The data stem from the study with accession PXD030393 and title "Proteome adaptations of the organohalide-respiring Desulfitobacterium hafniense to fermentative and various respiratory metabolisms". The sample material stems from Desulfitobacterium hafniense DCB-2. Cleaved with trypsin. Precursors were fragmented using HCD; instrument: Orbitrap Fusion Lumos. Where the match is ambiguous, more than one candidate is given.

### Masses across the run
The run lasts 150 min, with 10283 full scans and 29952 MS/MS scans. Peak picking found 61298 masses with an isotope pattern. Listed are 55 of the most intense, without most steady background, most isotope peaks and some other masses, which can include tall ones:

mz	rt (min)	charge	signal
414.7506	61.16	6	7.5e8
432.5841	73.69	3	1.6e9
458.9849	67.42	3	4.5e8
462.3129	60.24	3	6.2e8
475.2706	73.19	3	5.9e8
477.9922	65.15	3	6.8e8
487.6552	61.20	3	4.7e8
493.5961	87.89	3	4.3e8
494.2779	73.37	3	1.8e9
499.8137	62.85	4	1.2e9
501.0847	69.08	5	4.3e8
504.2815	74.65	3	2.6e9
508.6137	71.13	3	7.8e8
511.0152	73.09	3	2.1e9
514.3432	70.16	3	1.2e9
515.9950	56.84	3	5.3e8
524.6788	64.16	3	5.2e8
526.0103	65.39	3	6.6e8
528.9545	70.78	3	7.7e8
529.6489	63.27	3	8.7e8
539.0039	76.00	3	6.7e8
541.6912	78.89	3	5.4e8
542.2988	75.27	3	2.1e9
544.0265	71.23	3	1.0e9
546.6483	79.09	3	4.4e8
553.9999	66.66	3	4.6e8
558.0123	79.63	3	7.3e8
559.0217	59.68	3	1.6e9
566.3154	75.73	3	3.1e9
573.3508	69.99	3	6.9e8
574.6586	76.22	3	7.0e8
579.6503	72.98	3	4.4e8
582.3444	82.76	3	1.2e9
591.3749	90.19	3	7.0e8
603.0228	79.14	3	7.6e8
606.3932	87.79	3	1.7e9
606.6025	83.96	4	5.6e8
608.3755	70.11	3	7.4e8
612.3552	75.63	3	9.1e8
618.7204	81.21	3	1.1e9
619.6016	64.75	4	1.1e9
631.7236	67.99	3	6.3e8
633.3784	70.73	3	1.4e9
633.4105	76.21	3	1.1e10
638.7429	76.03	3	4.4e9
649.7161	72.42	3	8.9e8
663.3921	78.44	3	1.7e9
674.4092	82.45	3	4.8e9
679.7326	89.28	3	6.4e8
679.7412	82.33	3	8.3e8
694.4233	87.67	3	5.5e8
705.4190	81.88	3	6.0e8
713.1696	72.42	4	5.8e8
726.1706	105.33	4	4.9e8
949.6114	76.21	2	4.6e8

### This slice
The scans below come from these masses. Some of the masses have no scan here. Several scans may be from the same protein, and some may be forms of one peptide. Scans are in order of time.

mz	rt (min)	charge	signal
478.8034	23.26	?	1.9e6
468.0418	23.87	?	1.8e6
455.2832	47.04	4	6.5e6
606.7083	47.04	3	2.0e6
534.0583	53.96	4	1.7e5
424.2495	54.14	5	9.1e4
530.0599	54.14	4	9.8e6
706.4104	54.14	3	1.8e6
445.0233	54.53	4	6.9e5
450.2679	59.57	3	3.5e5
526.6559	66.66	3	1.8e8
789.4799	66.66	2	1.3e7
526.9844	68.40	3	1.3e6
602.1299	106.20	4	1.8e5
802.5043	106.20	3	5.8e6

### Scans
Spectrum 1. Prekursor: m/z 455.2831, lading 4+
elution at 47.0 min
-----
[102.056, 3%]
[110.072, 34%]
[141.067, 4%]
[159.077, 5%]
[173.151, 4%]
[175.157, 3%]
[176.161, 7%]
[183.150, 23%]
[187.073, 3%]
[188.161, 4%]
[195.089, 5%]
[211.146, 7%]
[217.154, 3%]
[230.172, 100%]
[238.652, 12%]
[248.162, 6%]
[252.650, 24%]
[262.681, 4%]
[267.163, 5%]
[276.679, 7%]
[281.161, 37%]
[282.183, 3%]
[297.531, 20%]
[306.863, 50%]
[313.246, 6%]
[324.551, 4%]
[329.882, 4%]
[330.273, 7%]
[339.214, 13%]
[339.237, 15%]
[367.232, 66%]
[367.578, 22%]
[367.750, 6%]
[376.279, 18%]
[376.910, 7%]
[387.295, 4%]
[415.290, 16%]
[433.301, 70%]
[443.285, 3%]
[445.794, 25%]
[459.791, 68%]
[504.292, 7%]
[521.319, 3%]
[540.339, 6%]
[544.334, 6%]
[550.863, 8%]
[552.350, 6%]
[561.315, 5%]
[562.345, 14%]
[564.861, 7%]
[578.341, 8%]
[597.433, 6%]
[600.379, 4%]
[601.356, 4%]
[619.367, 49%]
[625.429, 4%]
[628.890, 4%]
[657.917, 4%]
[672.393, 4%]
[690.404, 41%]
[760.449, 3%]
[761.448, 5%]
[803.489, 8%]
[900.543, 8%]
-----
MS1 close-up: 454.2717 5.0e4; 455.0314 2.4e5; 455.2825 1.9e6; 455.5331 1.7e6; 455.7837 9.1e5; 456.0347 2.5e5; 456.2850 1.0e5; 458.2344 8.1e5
Rank 1: [TMT6plex]-HHGK[TMT6plex]PLAGEGK[TMT6plex] - 99%
From: Rqc2 homolog RqcH (rqcH, B8FSE3)
Ion assignments:
| m/z | ion |
|---|---|
| 376.279 | y1 +K[TMT6plex] |
| 433.301 | y2 +G |
| 217.154 | y2 2+ |
| 562.345 | y3 +E |
| 619.367 | y4 +G |
| 690.404 | y5 +A |
| 803.489 | y6 +L |
| 900.543 | y7 +P |
| 657.917 | y9 2+ +GK[TMT6plex] |
| 367.232 | b1 +[TMT6plex]-H |
| 504.292 | b2 +H |
| 252.650 | b2 2+ |
| 561.315 | b3 +G |
| 281.161 | b3 2+ |
| 459.791 | b4 2+ +K[TMT6plex] |
| 306.863 | b4 3+ |
| 339.214 | b5 3+ +P |
| 564.861 | b6 2+ +L |
| 376.910 | b6 3+ |
| 600.379 | b7 2+ +A |
| 628.890 | b8 2+ +G |
| 415.290 | y2-H2O |
| 544.334 | y3-H2O |
| 601.356 | y4-H2O |
| 672.393 | y5-H2O |
| 339.237 | a1 |
| 159.077 | int(GE-CO) |
| 183.150 | int(PL-CO) |
| 187.073 | int(GE) |
| 195.089 | int(HG) |
| 211.146 | int(PL) |
| 282.183 | int(PLA) |
| 552.350 | int(HGK[TMT6plex]) |
| 625.429 | int(GK[TMT6plex]PL) |
| 102.056 | immonium E |
| 110.072 | immonium H |
| 230.172 | cleaved tag |

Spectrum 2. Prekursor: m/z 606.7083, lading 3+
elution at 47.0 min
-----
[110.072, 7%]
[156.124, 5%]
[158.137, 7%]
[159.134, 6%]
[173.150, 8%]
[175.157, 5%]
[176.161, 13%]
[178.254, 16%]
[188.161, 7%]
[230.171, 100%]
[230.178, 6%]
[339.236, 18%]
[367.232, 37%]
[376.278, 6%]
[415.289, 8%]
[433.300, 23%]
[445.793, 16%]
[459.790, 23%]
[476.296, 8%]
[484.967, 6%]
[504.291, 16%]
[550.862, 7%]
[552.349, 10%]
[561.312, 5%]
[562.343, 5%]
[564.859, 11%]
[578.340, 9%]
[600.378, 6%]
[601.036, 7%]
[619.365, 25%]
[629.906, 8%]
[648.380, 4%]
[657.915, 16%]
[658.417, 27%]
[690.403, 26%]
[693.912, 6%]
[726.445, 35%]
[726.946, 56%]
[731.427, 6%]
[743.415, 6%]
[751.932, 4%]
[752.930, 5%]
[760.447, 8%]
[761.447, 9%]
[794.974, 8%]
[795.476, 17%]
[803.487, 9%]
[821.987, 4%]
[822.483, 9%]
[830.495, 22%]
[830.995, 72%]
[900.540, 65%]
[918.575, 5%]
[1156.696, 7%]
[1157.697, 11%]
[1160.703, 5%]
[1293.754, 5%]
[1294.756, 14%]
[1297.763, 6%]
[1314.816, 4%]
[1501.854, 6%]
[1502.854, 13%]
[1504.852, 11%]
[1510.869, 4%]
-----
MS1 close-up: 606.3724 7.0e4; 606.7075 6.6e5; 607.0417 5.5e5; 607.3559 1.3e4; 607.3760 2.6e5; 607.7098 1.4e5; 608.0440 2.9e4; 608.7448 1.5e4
The same neutral mass as scan 1, at another charge and at about the same time. The peaks in common include scan 1's y1, y2, y3, y4, y5, y6, y7 and y9 2+.
Rank 1: [TMT6plex]-HHGK[TMT6plex]PLAGEGK[TMT6plex] - 99%
From: Rqc2 homolog RqcH (rqcH, B8FSE3)
Ion assignments:
| m/z | ion |
|---|---|
| 376.278 | y1 +K[TMT6plex] |
| 433.300 | y2 +G |
| 562.343 | y3 +E |
| 619.365 | y4 +G |
| 690.403 | y5 +A |
| 803.487 | y6 +L |
| 900.540 | y7 +P |
| 1314.816 | y9 +GK[TMT6plex] |
| 657.915 | y9 2+ |
| 726.445 | y10 2+ +H |
| 367.232 | b1 +[TMT6plex]-H |
| 504.291 | b2 +H |
| 561.312 | b3 +G |
| 918.575 | b4 +K[TMT6plex] |
| 459.790 | b4 2+ |
| 564.859 | b6 2+ +PL |
| 600.378 | b7 2+ +A |
| 415.289 | y2-H2O |
| 339.236 | a1 |
| 476.296 | a2 |
| 601.036 | p-NH3 3+ |
| 552.349 | int(HGK[TMT6plex]) |
| 110.072 | immonium H |
| 230.171 | cleaved tag |
| 726.946 | y10 2+ M+1 |

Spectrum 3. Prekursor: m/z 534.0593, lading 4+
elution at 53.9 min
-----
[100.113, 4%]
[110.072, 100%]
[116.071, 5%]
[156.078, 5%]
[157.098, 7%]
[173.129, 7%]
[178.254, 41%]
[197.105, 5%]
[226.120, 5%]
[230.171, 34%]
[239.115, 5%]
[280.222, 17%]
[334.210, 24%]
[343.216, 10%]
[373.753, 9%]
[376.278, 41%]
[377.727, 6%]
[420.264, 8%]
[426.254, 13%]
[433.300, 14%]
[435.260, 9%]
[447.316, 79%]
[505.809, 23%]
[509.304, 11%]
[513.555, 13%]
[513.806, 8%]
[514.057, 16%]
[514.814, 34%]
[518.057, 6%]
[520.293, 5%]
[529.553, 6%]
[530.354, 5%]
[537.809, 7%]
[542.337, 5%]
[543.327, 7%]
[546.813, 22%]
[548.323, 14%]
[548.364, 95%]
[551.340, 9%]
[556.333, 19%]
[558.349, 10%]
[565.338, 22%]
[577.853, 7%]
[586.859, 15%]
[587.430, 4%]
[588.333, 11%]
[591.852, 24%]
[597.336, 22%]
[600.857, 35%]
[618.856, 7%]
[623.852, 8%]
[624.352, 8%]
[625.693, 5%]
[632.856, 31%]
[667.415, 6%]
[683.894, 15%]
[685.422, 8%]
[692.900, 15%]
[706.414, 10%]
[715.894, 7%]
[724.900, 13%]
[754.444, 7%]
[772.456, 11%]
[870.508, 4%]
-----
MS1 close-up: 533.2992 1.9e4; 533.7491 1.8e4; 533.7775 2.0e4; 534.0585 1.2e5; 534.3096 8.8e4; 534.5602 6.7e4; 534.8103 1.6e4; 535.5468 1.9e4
Rank 1: [TMT6plex]-K[TMT6plex]M[Dioxidation]NIDTAPSHTAK[TMT6plex] - 85%
From: Cephalosporin hydroxylase (Dhaf_4184, B8FTV0)
Ion assignments:
| m/z | ion |
|---|---|
| 376.278 | y1 +K[TMT6plex] |
| 447.316 | y2 +A |
| 548.364 | y3 +T |
| 685.422 | y4 +H |
| 343.216 | y4 2+ |
| 772.456 | y5 +S |
| 435.260 | y6 2+ +P |
| 587.430 | b1 +[TMT6plex]-K[TMT6plex] |
| 546.813 | b5 2+ |
| 597.336 | b6 2+ +T |
| 632.856 | b7 2+ +A |
| 724.900 | b9 2+ +PS |
| 530.354 | y3-H2O |
| 667.415 | y4-H2O |
| 334.210 | y4-H2O 2+ |
| 754.444 | y5-H2O |
| 377.727 | y5-H2O 2+ |
| 426.254 | y6-H2O 2+ |
| 537.809 | b5-H2O 2+ |
| 588.333 | b6-H2O 2+ |
| 623.852 | b7-H2O 2+ |
| 715.894 | b9-H2O 2+ |
| 529.553 | p-H2O 4+ |
| 239.115 | int(HT) |
| 110.072 | immonium H |
| 230.171 | cleaved tag |
| 624.352 | b7-H2O 2+ M+1 |

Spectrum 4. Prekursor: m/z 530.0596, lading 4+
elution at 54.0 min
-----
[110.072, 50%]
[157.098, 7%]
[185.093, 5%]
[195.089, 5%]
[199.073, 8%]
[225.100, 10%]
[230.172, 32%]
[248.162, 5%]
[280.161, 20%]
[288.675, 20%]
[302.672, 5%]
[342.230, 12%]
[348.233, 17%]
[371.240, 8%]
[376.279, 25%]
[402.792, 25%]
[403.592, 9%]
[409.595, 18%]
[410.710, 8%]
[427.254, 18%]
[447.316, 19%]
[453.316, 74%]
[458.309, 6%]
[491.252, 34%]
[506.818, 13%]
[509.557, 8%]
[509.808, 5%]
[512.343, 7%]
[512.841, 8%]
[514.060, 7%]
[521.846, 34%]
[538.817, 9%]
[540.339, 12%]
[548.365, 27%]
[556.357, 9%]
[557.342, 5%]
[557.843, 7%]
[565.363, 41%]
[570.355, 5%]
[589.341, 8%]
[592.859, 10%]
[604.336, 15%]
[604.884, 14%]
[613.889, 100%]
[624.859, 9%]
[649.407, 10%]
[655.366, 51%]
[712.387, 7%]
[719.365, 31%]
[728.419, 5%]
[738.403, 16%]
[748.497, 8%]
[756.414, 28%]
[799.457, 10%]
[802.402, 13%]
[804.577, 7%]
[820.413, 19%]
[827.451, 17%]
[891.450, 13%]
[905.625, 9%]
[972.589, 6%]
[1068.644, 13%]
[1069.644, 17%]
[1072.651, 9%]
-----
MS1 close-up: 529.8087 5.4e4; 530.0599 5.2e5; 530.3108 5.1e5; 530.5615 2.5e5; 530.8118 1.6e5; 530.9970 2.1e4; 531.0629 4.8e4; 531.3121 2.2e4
Rank 1: [TMT6plex]-M[Oxidation]NIDTAPSHTAK[TMT6plex]K[TMT6plex] - 98%
From: Cephalosporin hydroxylase (Dhaf_4184, B8FTV0)
Ion assignments:
| m/z | ion |
|---|---|
| 376.279 | y1 +K[TMT6plex] |
| 804.577 | y3 +AK[TMT6plex] |
| 402.792 | y3 2+ |
| 905.625 | y4 +T |
| 453.316 | y4 2+ |
| 521.846 | y5 2+ +H |
| 348.233 | y5 3+ |
| 565.363 | y6 2+ +S |
| 613.889 | y7 2+ +P |
| 409.595 | y7 3+ |
| 649.407 | y8 2+ +A |
| 491.252 | b2 +[TMT6plex]-M[Oxidation]N |
| 604.336 | b3 +I |
| 719.365 | b4 +D |
| 820.413 | b5 +T |
| 891.450 | b6 +A |
| 512.841 | y5-H2O 2+ |
| 556.357 | y6-H2O 2+ |
| 604.884 | y7-H2O 2+ |
| 427.254 | b2-CH4SO |
| 540.339 | b3-CH4SO |
| 655.366 | b4-CH4SO |
| 756.414 | b5-CH4SO |
| 802.402 | b5-H2O |
| 827.451 | b6-CH4SO |
| 514.060 | p-CH4SO 4+ |
| 157.098 | int(PS-CO) |
| 185.093 | int(PS) |
| 225.100 | int(SH) |
| 110.072 | immonium H |
| 230.172 | cleaved tag |

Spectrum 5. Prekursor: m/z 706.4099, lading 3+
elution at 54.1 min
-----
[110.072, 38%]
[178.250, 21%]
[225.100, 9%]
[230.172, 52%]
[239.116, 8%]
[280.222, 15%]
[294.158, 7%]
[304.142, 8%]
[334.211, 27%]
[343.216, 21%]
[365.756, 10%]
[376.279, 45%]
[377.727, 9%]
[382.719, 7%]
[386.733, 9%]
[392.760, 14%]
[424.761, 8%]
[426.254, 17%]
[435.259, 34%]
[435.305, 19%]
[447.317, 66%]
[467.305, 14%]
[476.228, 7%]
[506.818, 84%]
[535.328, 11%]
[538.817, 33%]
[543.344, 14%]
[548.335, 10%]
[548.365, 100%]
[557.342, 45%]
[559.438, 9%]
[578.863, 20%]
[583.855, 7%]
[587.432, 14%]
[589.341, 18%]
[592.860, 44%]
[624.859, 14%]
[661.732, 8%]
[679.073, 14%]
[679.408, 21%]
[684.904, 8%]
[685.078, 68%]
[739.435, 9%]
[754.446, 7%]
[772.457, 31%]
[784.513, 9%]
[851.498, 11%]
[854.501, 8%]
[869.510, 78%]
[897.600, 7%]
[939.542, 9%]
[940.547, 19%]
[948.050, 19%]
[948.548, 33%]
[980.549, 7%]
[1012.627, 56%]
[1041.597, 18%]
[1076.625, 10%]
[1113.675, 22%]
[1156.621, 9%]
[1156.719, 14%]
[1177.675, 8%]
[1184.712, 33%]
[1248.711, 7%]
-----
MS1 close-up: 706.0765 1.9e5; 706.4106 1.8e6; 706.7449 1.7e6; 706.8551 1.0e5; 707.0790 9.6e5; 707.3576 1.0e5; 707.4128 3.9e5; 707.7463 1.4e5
Relative to scan 3, this peptide measures about 16.00 Da lighter. The peaks in common include scan 3's b1, y1, y2, y3, y4 2+, y5 and y6 2+. Shifted by that mass, divided by the ion's charge: that scan's b5 2+ to 538.817, b6 2+ to 589.341, b7 2+ to 624.859.
Rank 1: [TMT6plex]-K[TMT6plex]M[Oxidation]NIDTAPSHTAK[TMT6plex] - 99%
From: Cephalosporin hydroxylase (Dhaf_4184, B8FTV0)
Ion assignments:
| m/z | ion |
|---|---|
| 376.279 | y1 +K[TMT6plex] |
| 447.317 | y2 +A |
| 548.365 | y3 +T |
| 343.216 | y4 2+ +H |
| 772.457 | y5 +S |
| 386.733 | y5 2+ |
| 869.510 | y6 +P |
| 435.259 | y6 2+ |
| 940.547 | y7 +A |
| 1041.597 | y8 +T |
| 1156.621 | y9 +D |
| 587.432 | b1 +[TMT6plex]-K[TMT6plex] |
| 424.761 | b3 2+ +M[Oxidation]N |
| 1076.625 | b5 +ID |
| 538.817 | b5 2+ |
| 1177.675 | b6 +T |
| 589.341 | b6 2+ |
| 1248.711 | b7 +A |
| 624.859 | b7 2+ |
| 334.211 | y4-H2O 2+ |
| 754.446 | y5-H2O |
| 377.727 | y5-H2O 2+ |
| 851.498 | y6-H2O |
| 426.254 | y6-H2O 2+ |
| 784.513 | b3-CH4SO |
| 897.600 | b4-CH4SO |
| 1012.627 | b5-CH4SO |
| 1113.675 | b6-CH4SO |
| 1184.712 | b7-CH4SO |
| 559.438 | a1 |
| 685.078 | p-CH4SO 3+ |
| 225.100 | int(SH) |
| 239.116 | int(HT) |
| 110.072 | immonium H |
| 230.172 | cleaved tag |

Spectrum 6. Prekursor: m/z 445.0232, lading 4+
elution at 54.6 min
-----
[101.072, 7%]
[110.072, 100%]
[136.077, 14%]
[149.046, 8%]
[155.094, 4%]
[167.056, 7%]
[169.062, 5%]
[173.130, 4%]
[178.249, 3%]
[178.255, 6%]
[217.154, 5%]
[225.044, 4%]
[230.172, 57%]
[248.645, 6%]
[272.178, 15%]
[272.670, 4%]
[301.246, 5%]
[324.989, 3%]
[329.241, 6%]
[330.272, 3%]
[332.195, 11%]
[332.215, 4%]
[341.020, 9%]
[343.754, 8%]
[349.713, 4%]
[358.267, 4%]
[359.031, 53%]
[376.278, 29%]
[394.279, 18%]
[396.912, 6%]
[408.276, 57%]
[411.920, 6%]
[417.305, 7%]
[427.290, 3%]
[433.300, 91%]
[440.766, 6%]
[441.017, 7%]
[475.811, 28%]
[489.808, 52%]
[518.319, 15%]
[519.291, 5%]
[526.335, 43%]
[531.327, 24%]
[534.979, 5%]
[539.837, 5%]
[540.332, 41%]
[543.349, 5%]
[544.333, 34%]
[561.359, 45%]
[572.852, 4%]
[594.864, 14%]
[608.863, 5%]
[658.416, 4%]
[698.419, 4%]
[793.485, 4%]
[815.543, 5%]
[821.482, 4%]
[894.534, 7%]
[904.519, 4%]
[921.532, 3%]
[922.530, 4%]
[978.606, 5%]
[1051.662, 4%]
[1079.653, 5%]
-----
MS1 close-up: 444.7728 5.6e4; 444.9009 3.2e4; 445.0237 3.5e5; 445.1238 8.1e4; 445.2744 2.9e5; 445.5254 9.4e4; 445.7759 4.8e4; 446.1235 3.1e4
Rank 1: [TMT6plex]-VK[TMT6plex]EYTHQGK[TMT6plex] - 99%
From: Vitamin B12 dependent methionine synthase activation region (Dhaf_3878, B8FSA6)
Ion assignments:
| m/z | ion |
|---|---|
| 376.278 | y1 +K[TMT6plex] |
| 433.300 | y2 +G |
| 217.154 | y2 2+ |
| 561.359 | y3 +Q |
| 698.419 | y4 +H |
| 349.713 | y4 2+ |
| 329.241 | b1 +[TMT6plex]-V |
| 343.754 | b2 2+ +K[TMT6plex] |
| 815.543 | b3 +E |
| 408.276 | b3 2+ |
| 978.606 | b4 +Y |
| 489.808 | b4 2+ |
| 1079.653 | b5 +T |
| 540.332 | b5 2+ |
| 608.863 | b6 2+ +H |
| 358.267 | y1-H2O |
| 543.349 | y3-H2O |
| 544.333 | y3-NH3 |
| 272.670 | y3-NH3 2+ |
| 531.327 | b5-H2O 2+ |
| 301.246 | a1 |
| 1051.662 | a5 |
| 440.766 | p-NH3 4+ |
| 101.072 | immonium Q |
| 110.072 | immonium H |
| 136.077 | immonium Y |
| 230.172 | cleaved tag |
| 441.017 | p-NH3 4+ M+1 |

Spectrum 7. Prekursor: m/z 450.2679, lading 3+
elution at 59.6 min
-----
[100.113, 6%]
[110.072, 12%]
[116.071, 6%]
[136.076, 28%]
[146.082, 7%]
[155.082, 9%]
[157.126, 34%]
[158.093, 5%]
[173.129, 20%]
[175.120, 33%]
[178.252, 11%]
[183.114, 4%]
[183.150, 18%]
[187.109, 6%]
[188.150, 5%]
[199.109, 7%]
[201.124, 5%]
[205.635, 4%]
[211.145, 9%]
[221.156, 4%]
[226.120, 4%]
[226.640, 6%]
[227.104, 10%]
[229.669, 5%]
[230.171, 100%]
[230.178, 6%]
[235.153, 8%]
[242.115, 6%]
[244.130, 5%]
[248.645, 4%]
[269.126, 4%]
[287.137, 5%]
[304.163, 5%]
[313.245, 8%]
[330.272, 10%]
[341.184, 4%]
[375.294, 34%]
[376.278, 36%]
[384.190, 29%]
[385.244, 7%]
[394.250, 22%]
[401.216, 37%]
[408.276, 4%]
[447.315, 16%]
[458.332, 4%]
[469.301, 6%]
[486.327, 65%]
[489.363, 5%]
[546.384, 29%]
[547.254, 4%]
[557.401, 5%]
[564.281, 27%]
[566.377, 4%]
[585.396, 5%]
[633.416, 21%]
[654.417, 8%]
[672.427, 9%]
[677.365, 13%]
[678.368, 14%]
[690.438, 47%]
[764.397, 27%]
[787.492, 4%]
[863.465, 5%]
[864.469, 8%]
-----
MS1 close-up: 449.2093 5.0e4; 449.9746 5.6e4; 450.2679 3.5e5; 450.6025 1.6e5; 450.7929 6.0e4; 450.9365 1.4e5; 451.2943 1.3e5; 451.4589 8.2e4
Rank 1: K[TMT6plex]QVSIYPER - 95%
From: Large ribosomal subunit protein bL27 (rpmA, B8FUS1)
Ion assignments:
| m/z | ion |
|---|---|
| 175.120 | y1 +R |
| 304.163 | y2 +E |
| 401.216 | y3 +P |
| 564.281 | y4 +Y |
| 677.365 | y5 +I |
| 764.397 | y6 +S |
| 863.465 | y7 +V |
| 486.327 | b2 +K[TMT6plex]Q |
| 585.396 | b3 +V |
| 672.427 | b4 +S |
| 158.093 | y1-NH3 |
| 287.137 | y2-NH3 |
| 384.190 | y3-NH3 |
| 547.254 | y4-NH3 |
| 469.301 | b2-NH3 |
| 235.153 | b2-NH3 2+ |
| 654.417 | b4-H2O |
| 330.272 | a1 |
| 458.332 | a2 |
| 557.401 | a3 |
| 136.076 | immonium Y |
| 230.171 | cleaved tag |

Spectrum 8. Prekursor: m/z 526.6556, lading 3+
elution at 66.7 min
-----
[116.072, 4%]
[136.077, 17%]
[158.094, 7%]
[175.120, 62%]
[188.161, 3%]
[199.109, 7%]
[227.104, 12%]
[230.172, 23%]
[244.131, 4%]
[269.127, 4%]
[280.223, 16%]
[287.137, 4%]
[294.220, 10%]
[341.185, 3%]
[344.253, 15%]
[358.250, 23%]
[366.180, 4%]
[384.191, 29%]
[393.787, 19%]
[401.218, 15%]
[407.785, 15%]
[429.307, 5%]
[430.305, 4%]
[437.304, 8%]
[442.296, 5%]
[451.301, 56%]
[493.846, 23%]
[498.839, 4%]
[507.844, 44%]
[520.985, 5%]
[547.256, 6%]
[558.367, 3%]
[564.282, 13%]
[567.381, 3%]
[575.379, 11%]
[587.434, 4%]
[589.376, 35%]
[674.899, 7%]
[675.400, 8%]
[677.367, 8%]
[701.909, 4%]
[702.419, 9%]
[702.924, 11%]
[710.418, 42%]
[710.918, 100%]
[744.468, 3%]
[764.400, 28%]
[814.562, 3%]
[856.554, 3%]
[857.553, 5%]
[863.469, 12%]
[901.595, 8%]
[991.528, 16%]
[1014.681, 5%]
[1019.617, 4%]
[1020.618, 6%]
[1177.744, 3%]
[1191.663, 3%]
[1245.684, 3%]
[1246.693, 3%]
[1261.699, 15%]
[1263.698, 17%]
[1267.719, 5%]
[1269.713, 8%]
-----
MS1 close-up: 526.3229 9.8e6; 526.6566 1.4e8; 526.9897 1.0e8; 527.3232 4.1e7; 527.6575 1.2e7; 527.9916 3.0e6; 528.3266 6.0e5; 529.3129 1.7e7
Relative to scan 7, the neutral mass is about 229.16 Da heavier. Shared peaks include that scan's y1, y3, y4, y5, y6 and y7. Moved by the same mass: that scan's b3 to 814.562, b4 to 901.595.
Rank 1: [TMT6plex]-K[TMT6plex]QVSIYPER - 99%
From: Large ribosomal subunit protein bL27 (rpmA, B8FUS1)
Ion assignments:
| m/z | ion |
|---|---|
| 175.120 | y1 +R |
| 401.218 | y3 +PE |
| 564.282 | y4 +Y |
| 677.367 | y5 +I |
| 764.400 | y6 +S |
| 863.469 | y7 +V |
| 991.528 | y8 +Q |
| 587.434 | b1 +[TMT6plex]-K[TMT6plex] |
| 294.220 | b1 2+ |
| 358.250 | b2 2+ +Q |
| 814.562 | b3 +V |
| 407.785 | b3 2+ |
| 901.595 | b4 +S |
| 451.301 | b4 2+ |
| 1014.681 | b5 +I |
| 507.844 | b5 2+ |
| 1177.744 | b6 +Y |
| 589.376 | b6 2+ |
| 702.419 | b8 2+ +PE |
| 158.094 | y1-NH3 |
| 287.137 | y2-NH3 |
| 384.191 | y3-NH3 |
| 547.256 | y4-NH3 |
| 442.296 | b4-H2O 2+ |
| 498.839 | b5-H2O 2+ |
| 520.985 | p-NH3 3+ |
| 199.109 | int(PE-CO) |
| 227.104 | int(PE) |
| 136.077 | immonium Y |
| 230.172 | cleaved tag |
| 702.924 | b8 2+ M+1 |

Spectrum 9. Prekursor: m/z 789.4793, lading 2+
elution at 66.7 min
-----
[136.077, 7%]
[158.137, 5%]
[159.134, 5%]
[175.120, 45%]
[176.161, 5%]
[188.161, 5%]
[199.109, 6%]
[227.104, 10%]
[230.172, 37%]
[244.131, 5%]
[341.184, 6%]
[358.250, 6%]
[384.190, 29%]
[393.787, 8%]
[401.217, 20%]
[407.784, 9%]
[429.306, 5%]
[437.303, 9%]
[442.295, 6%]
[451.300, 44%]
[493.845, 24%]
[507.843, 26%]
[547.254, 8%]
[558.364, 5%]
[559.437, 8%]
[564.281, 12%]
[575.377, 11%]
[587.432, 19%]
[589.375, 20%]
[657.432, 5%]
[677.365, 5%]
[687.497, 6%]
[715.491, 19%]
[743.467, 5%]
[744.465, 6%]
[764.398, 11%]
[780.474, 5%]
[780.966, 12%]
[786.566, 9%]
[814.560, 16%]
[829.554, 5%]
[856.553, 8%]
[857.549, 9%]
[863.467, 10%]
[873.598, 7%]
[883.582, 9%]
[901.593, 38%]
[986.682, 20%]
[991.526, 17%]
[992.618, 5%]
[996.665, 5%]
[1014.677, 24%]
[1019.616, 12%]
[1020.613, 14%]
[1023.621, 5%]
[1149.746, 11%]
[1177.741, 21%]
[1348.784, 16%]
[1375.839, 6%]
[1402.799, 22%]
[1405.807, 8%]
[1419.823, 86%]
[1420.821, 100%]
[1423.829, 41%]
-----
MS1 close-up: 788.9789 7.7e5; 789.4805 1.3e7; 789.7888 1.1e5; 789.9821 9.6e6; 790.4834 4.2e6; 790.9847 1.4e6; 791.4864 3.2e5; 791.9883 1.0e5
Same neutral mass as scan 8, in a different charge state and at about the same time. Shared peaks include scan 8's b6 2+, y1, y3, y4, y5, y6, y7 and y8.
Rank 1: [TMT6plex]-K[TMT6plex]QVSIYPER - 99%
From: Large ribosomal subunit protein bL27 (rpmA, B8FUS1)
Ion assignments:
| m/z | ion |
|---|---|
| 175.120 | y1 +R |
| 401.217 | y3 +PE |
| 564.281 | y4 +Y |
| 677.365 | y5 +I |
| 764.398 | y6 +S |
| 863.467 | y7 +V |
| 991.526 | y8 +Q |
| 587.432 | b1 +[TMT6plex]-K[TMT6plex] |
| 715.491 | b2 +Q |
| 814.560 | b3 +V |
| 901.593 | b4 +S |
| 451.300 | b4 2+ |
| 1014.677 | b5 +I |
| 507.843 | b5 2+ |
| 1177.741 | b6 +Y |
| 589.375 | b6 2+ |
| 384.190 | y3-NH3 |
| 547.254 | y4-NH3 |
| 883.582 | b4-H2O |
| 442.295 | b4-H2O 2+ |
| 996.665 | b5-H2O |
| 559.437 | a1 |
| 687.497 | a2 |
| 786.566 | a3 |
| 873.598 | a4 |
| 986.682 | a5 |
| 1149.746 | a6 |
| 780.474 | p-H2O 2+ |
| 780.966 | p-NH3 2+ |
| 199.109 | int(PE-CO) |
| 227.104 | int(PE) |
| 136.077 | immonium Y |
| 230.172 | cleaved tag |

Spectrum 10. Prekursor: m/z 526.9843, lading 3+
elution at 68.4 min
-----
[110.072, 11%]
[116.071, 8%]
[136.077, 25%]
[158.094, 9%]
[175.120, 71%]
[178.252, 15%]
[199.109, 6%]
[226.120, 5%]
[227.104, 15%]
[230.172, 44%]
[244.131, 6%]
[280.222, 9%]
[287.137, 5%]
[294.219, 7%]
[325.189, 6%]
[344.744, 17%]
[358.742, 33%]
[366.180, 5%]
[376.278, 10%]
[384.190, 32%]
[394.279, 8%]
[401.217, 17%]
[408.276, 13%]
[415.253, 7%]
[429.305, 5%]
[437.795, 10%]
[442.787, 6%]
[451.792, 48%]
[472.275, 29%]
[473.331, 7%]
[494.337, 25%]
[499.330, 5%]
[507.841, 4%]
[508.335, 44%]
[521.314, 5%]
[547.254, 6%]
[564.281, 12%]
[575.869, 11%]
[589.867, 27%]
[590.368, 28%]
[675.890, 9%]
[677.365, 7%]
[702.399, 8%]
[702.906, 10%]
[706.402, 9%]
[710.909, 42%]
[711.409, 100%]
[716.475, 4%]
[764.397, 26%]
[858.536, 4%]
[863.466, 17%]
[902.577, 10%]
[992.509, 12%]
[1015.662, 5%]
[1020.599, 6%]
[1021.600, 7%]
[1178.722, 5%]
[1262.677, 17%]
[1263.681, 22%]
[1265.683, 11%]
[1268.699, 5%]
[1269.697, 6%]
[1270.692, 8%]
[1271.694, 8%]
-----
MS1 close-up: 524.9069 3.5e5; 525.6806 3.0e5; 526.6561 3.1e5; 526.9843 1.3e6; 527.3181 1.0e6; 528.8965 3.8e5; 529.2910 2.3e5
Relative to scan 8, the neutral mass is about 0.99 Da heavier. Recurring here: that scan's b1 2+, y1, y3, y4, y5, y6 and y7. Moved by the same mass, divided by the ion's charge: scan 8's b2 2+ to 358.742, b3 2+ to 408.276, b4 to 902.577, b4 2+ to 451.792, b5 to 1015.662.
Rank 1: [TMT6plex]-K[TMT6plex]Q[Deamidated]VSIYPER - 99%
From: Large ribosomal subunit protein bL27 (rpmA, B8FUS1)
Ion assignments:
| m/z | ion |
|---|---|
| 175.120 | y1 +R |
| 401.217 | y3 +PE |
| 564.281 | y4 +Y |
| 677.365 | y5 +I |
| 764.397 | y6 +S |
| 863.466 | y7 +V |
| 992.509 | y8 +Q[Deamidated] |
| 294.219 | b1 2+ +[TMT6plex]-K[TMT6plex] |
| 716.475 | b2 +Q[Deamidated] |
| 358.742 | b2 2+ |
| 408.276 | b3 2+ +V |
| 902.577 | b4 +S |
| 451.792 | b4 2+ |
| 1015.662 | b5 +I |
| 508.335 | b5 2+ |
| 1178.722 | b6 +Y |
| 589.867 | b6 2+ |
| 158.094 | y1-NH3 |
| 287.137 | y2-NH3 |
| 384.190 | y3-NH3 |
| 547.254 | y4-NH3 |
| 442.787 | b4-H2O 2+ |
| 499.330 | b5-H2O 2+ |
| 199.109 | int(PE-CO) |
| 227.104 | int(PE) |
| 136.077 | immonium Y |
| 230.172 | cleaved tag |
| 590.368 | b6 2+ M+1 |

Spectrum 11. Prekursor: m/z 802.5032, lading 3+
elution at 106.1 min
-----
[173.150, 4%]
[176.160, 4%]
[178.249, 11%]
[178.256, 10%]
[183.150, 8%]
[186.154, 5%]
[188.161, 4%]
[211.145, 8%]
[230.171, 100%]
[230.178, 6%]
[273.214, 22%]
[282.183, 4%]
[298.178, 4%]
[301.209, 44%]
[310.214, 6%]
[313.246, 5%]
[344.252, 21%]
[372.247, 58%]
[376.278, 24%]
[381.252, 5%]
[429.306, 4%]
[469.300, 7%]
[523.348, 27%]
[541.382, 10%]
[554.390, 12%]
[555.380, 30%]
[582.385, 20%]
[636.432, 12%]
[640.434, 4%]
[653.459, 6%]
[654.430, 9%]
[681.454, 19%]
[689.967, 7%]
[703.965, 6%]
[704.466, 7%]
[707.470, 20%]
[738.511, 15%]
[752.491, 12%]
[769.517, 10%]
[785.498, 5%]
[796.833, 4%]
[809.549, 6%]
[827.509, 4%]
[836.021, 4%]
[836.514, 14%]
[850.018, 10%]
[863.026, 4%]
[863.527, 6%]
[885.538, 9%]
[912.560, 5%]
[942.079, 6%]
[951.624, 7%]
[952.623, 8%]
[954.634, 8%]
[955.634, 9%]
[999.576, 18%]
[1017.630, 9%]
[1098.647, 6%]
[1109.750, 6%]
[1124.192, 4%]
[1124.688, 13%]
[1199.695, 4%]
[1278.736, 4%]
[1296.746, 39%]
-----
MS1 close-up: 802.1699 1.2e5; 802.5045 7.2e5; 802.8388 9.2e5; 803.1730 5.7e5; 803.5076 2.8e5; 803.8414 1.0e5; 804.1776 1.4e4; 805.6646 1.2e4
Rank 1: [TMT6plex]-AAPIVAK[TMT6plex]PTVYEAIFK[TMT6plex] - 99%
From: L-lactate permease (Dhaf_3406, B8FPJ2)
Ion assignments:
| m/z | ion |
|---|---|
| 376.278 | y1 +K[TMT6plex] |
| 523.348 | y2 +F |
| 636.432 | y3 +I |
| 707.470 | y4 +A |
| 836.514 | y5 +E |
| 999.576 | y6 +Y |
| 1098.647 | y7 +V |
| 1199.695 | y8 +T |
| 1296.746 | y9 +P |
| 827.509 | y10 2+ +K[TMT6plex] |
| 863.026 | y11 2+ +A |
| 912.560 | y12 2+ +V |
| 1017.630 | y14 2+ +PI |
| 301.209 | b1 +[TMT6plex]-A |
| 372.247 | b2 +A |
| 469.300 | b3 +P |
| 582.385 | b4 +I |
| 681.454 | b5 +V |
| 752.491 | b6 +A |
| 1109.750 | b7 +K[TMT6plex] |
| 555.380 | b7 2+ |
| 654.430 | b9 2+ +PT |
| 703.965 | b10 2+ +V |
| 785.498 | b11 2+ +Y |
| 850.018 | b12 2+ +E |
| 885.538 | b13 2+ +A |
| 942.079 | b14 2+ +I |
| 1278.736 | y9-H2O |
| 273.214 | a1 |
| 344.252 | a2 |
| 554.390 | a4 |
| 653.459 | a5 |
| 796.833 | p-NH3 3+ |
| 183.150 | int(PI-CO) |
| 211.145 | int(PI) |
| 282.183 | int(API) |
| 298.178 | int(PTV) |
| 310.214 | int(PIV) |
| 381.252 | int(APIV) |
| 429.306 | int(AK[TMT6plex]) |
| 738.511 | int(PIVAK[TMT6plex]) |
| 230.171 | cleaved tag |
| 704.466 | b10 2+ M+1 |
| 863.527 | y11 2+ M+1 |

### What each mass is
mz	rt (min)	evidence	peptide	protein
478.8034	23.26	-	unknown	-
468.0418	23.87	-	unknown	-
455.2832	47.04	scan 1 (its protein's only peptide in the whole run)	[TMT6plex]-HHGK[TMT6plex]PLAGEGK[TMT6plex]	rqcH (rests on one peptide)
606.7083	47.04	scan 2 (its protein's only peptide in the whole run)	[TMT6plex]-HHGK[TMT6plex]PLAGEGK[TMT6plex]	rqcH (rests on one peptide)
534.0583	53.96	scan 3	[TMT6plex]-K[TMT6plex]M[Dioxidation]NIDTAPSHTAK[TMT6plex]	Cephalosporin hydroxylase (B8FTV0)
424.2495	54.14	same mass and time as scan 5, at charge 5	[TMT6plex]-K[TMT6plex]M[Oxidation]NIDTAPSHTAK[TMT6plex]	Cephalosporin hydroxylase (B8FTV0)
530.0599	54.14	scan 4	[TMT6plex]-M[Oxidation]NIDTAPSHTAK[TMT6plex]K[TMT6plex]	Cephalosporin hydroxylase (B8FTV0)
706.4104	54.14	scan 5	[TMT6plex]-K[TMT6plex]M[Oxidation]NIDTAPSHTAK[TMT6plex]	Cephalosporin hydroxylase (B8FTV0)
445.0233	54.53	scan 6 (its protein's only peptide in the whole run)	[TMT6plex]-VK[TMT6plex]EYTHQGK[TMT6plex]	Vitamin B12 dependent methionine synthase activation region (B8FSA6) (rests on one peptide)
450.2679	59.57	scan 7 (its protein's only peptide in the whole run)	K[TMT6plex]QVSIYPER	rpmA (rests on one peptide)
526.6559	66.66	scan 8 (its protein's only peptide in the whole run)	[TMT6plex]-K[TMT6plex]QVSIYPER	rpmA (rests on one peptide)
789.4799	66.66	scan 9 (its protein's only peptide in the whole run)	[TMT6plex]-K[TMT6plex]QVSIYPER	rpmA (rests on one peptide)
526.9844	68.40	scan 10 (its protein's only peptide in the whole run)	[TMT6plex]-K[TMT6plex]Q[Deamidated]VSIYPER	rpmA (rests on one peptide)
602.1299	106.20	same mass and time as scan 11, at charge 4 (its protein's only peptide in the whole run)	[TMT6plex]-AAPIVAK[TMT6plex]PTVYEAIFK[TMT6plex]	L-lactate permease (B8FPJ2) (rests on one peptide)
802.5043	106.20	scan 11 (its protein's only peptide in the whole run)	[TMT6plex]-AAPIVAK[TMT6plex]PTVYEAIFK[TMT6plex]	L-lactate permease (B8FPJ2) (rests on one peptide)

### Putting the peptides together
- Scans 3, 4 and 5: 2 peptides of Cephalosporin hydroxylase (Dhaf_4184, B8FTV0). These scans cover residues 18-31 of its 250 residues.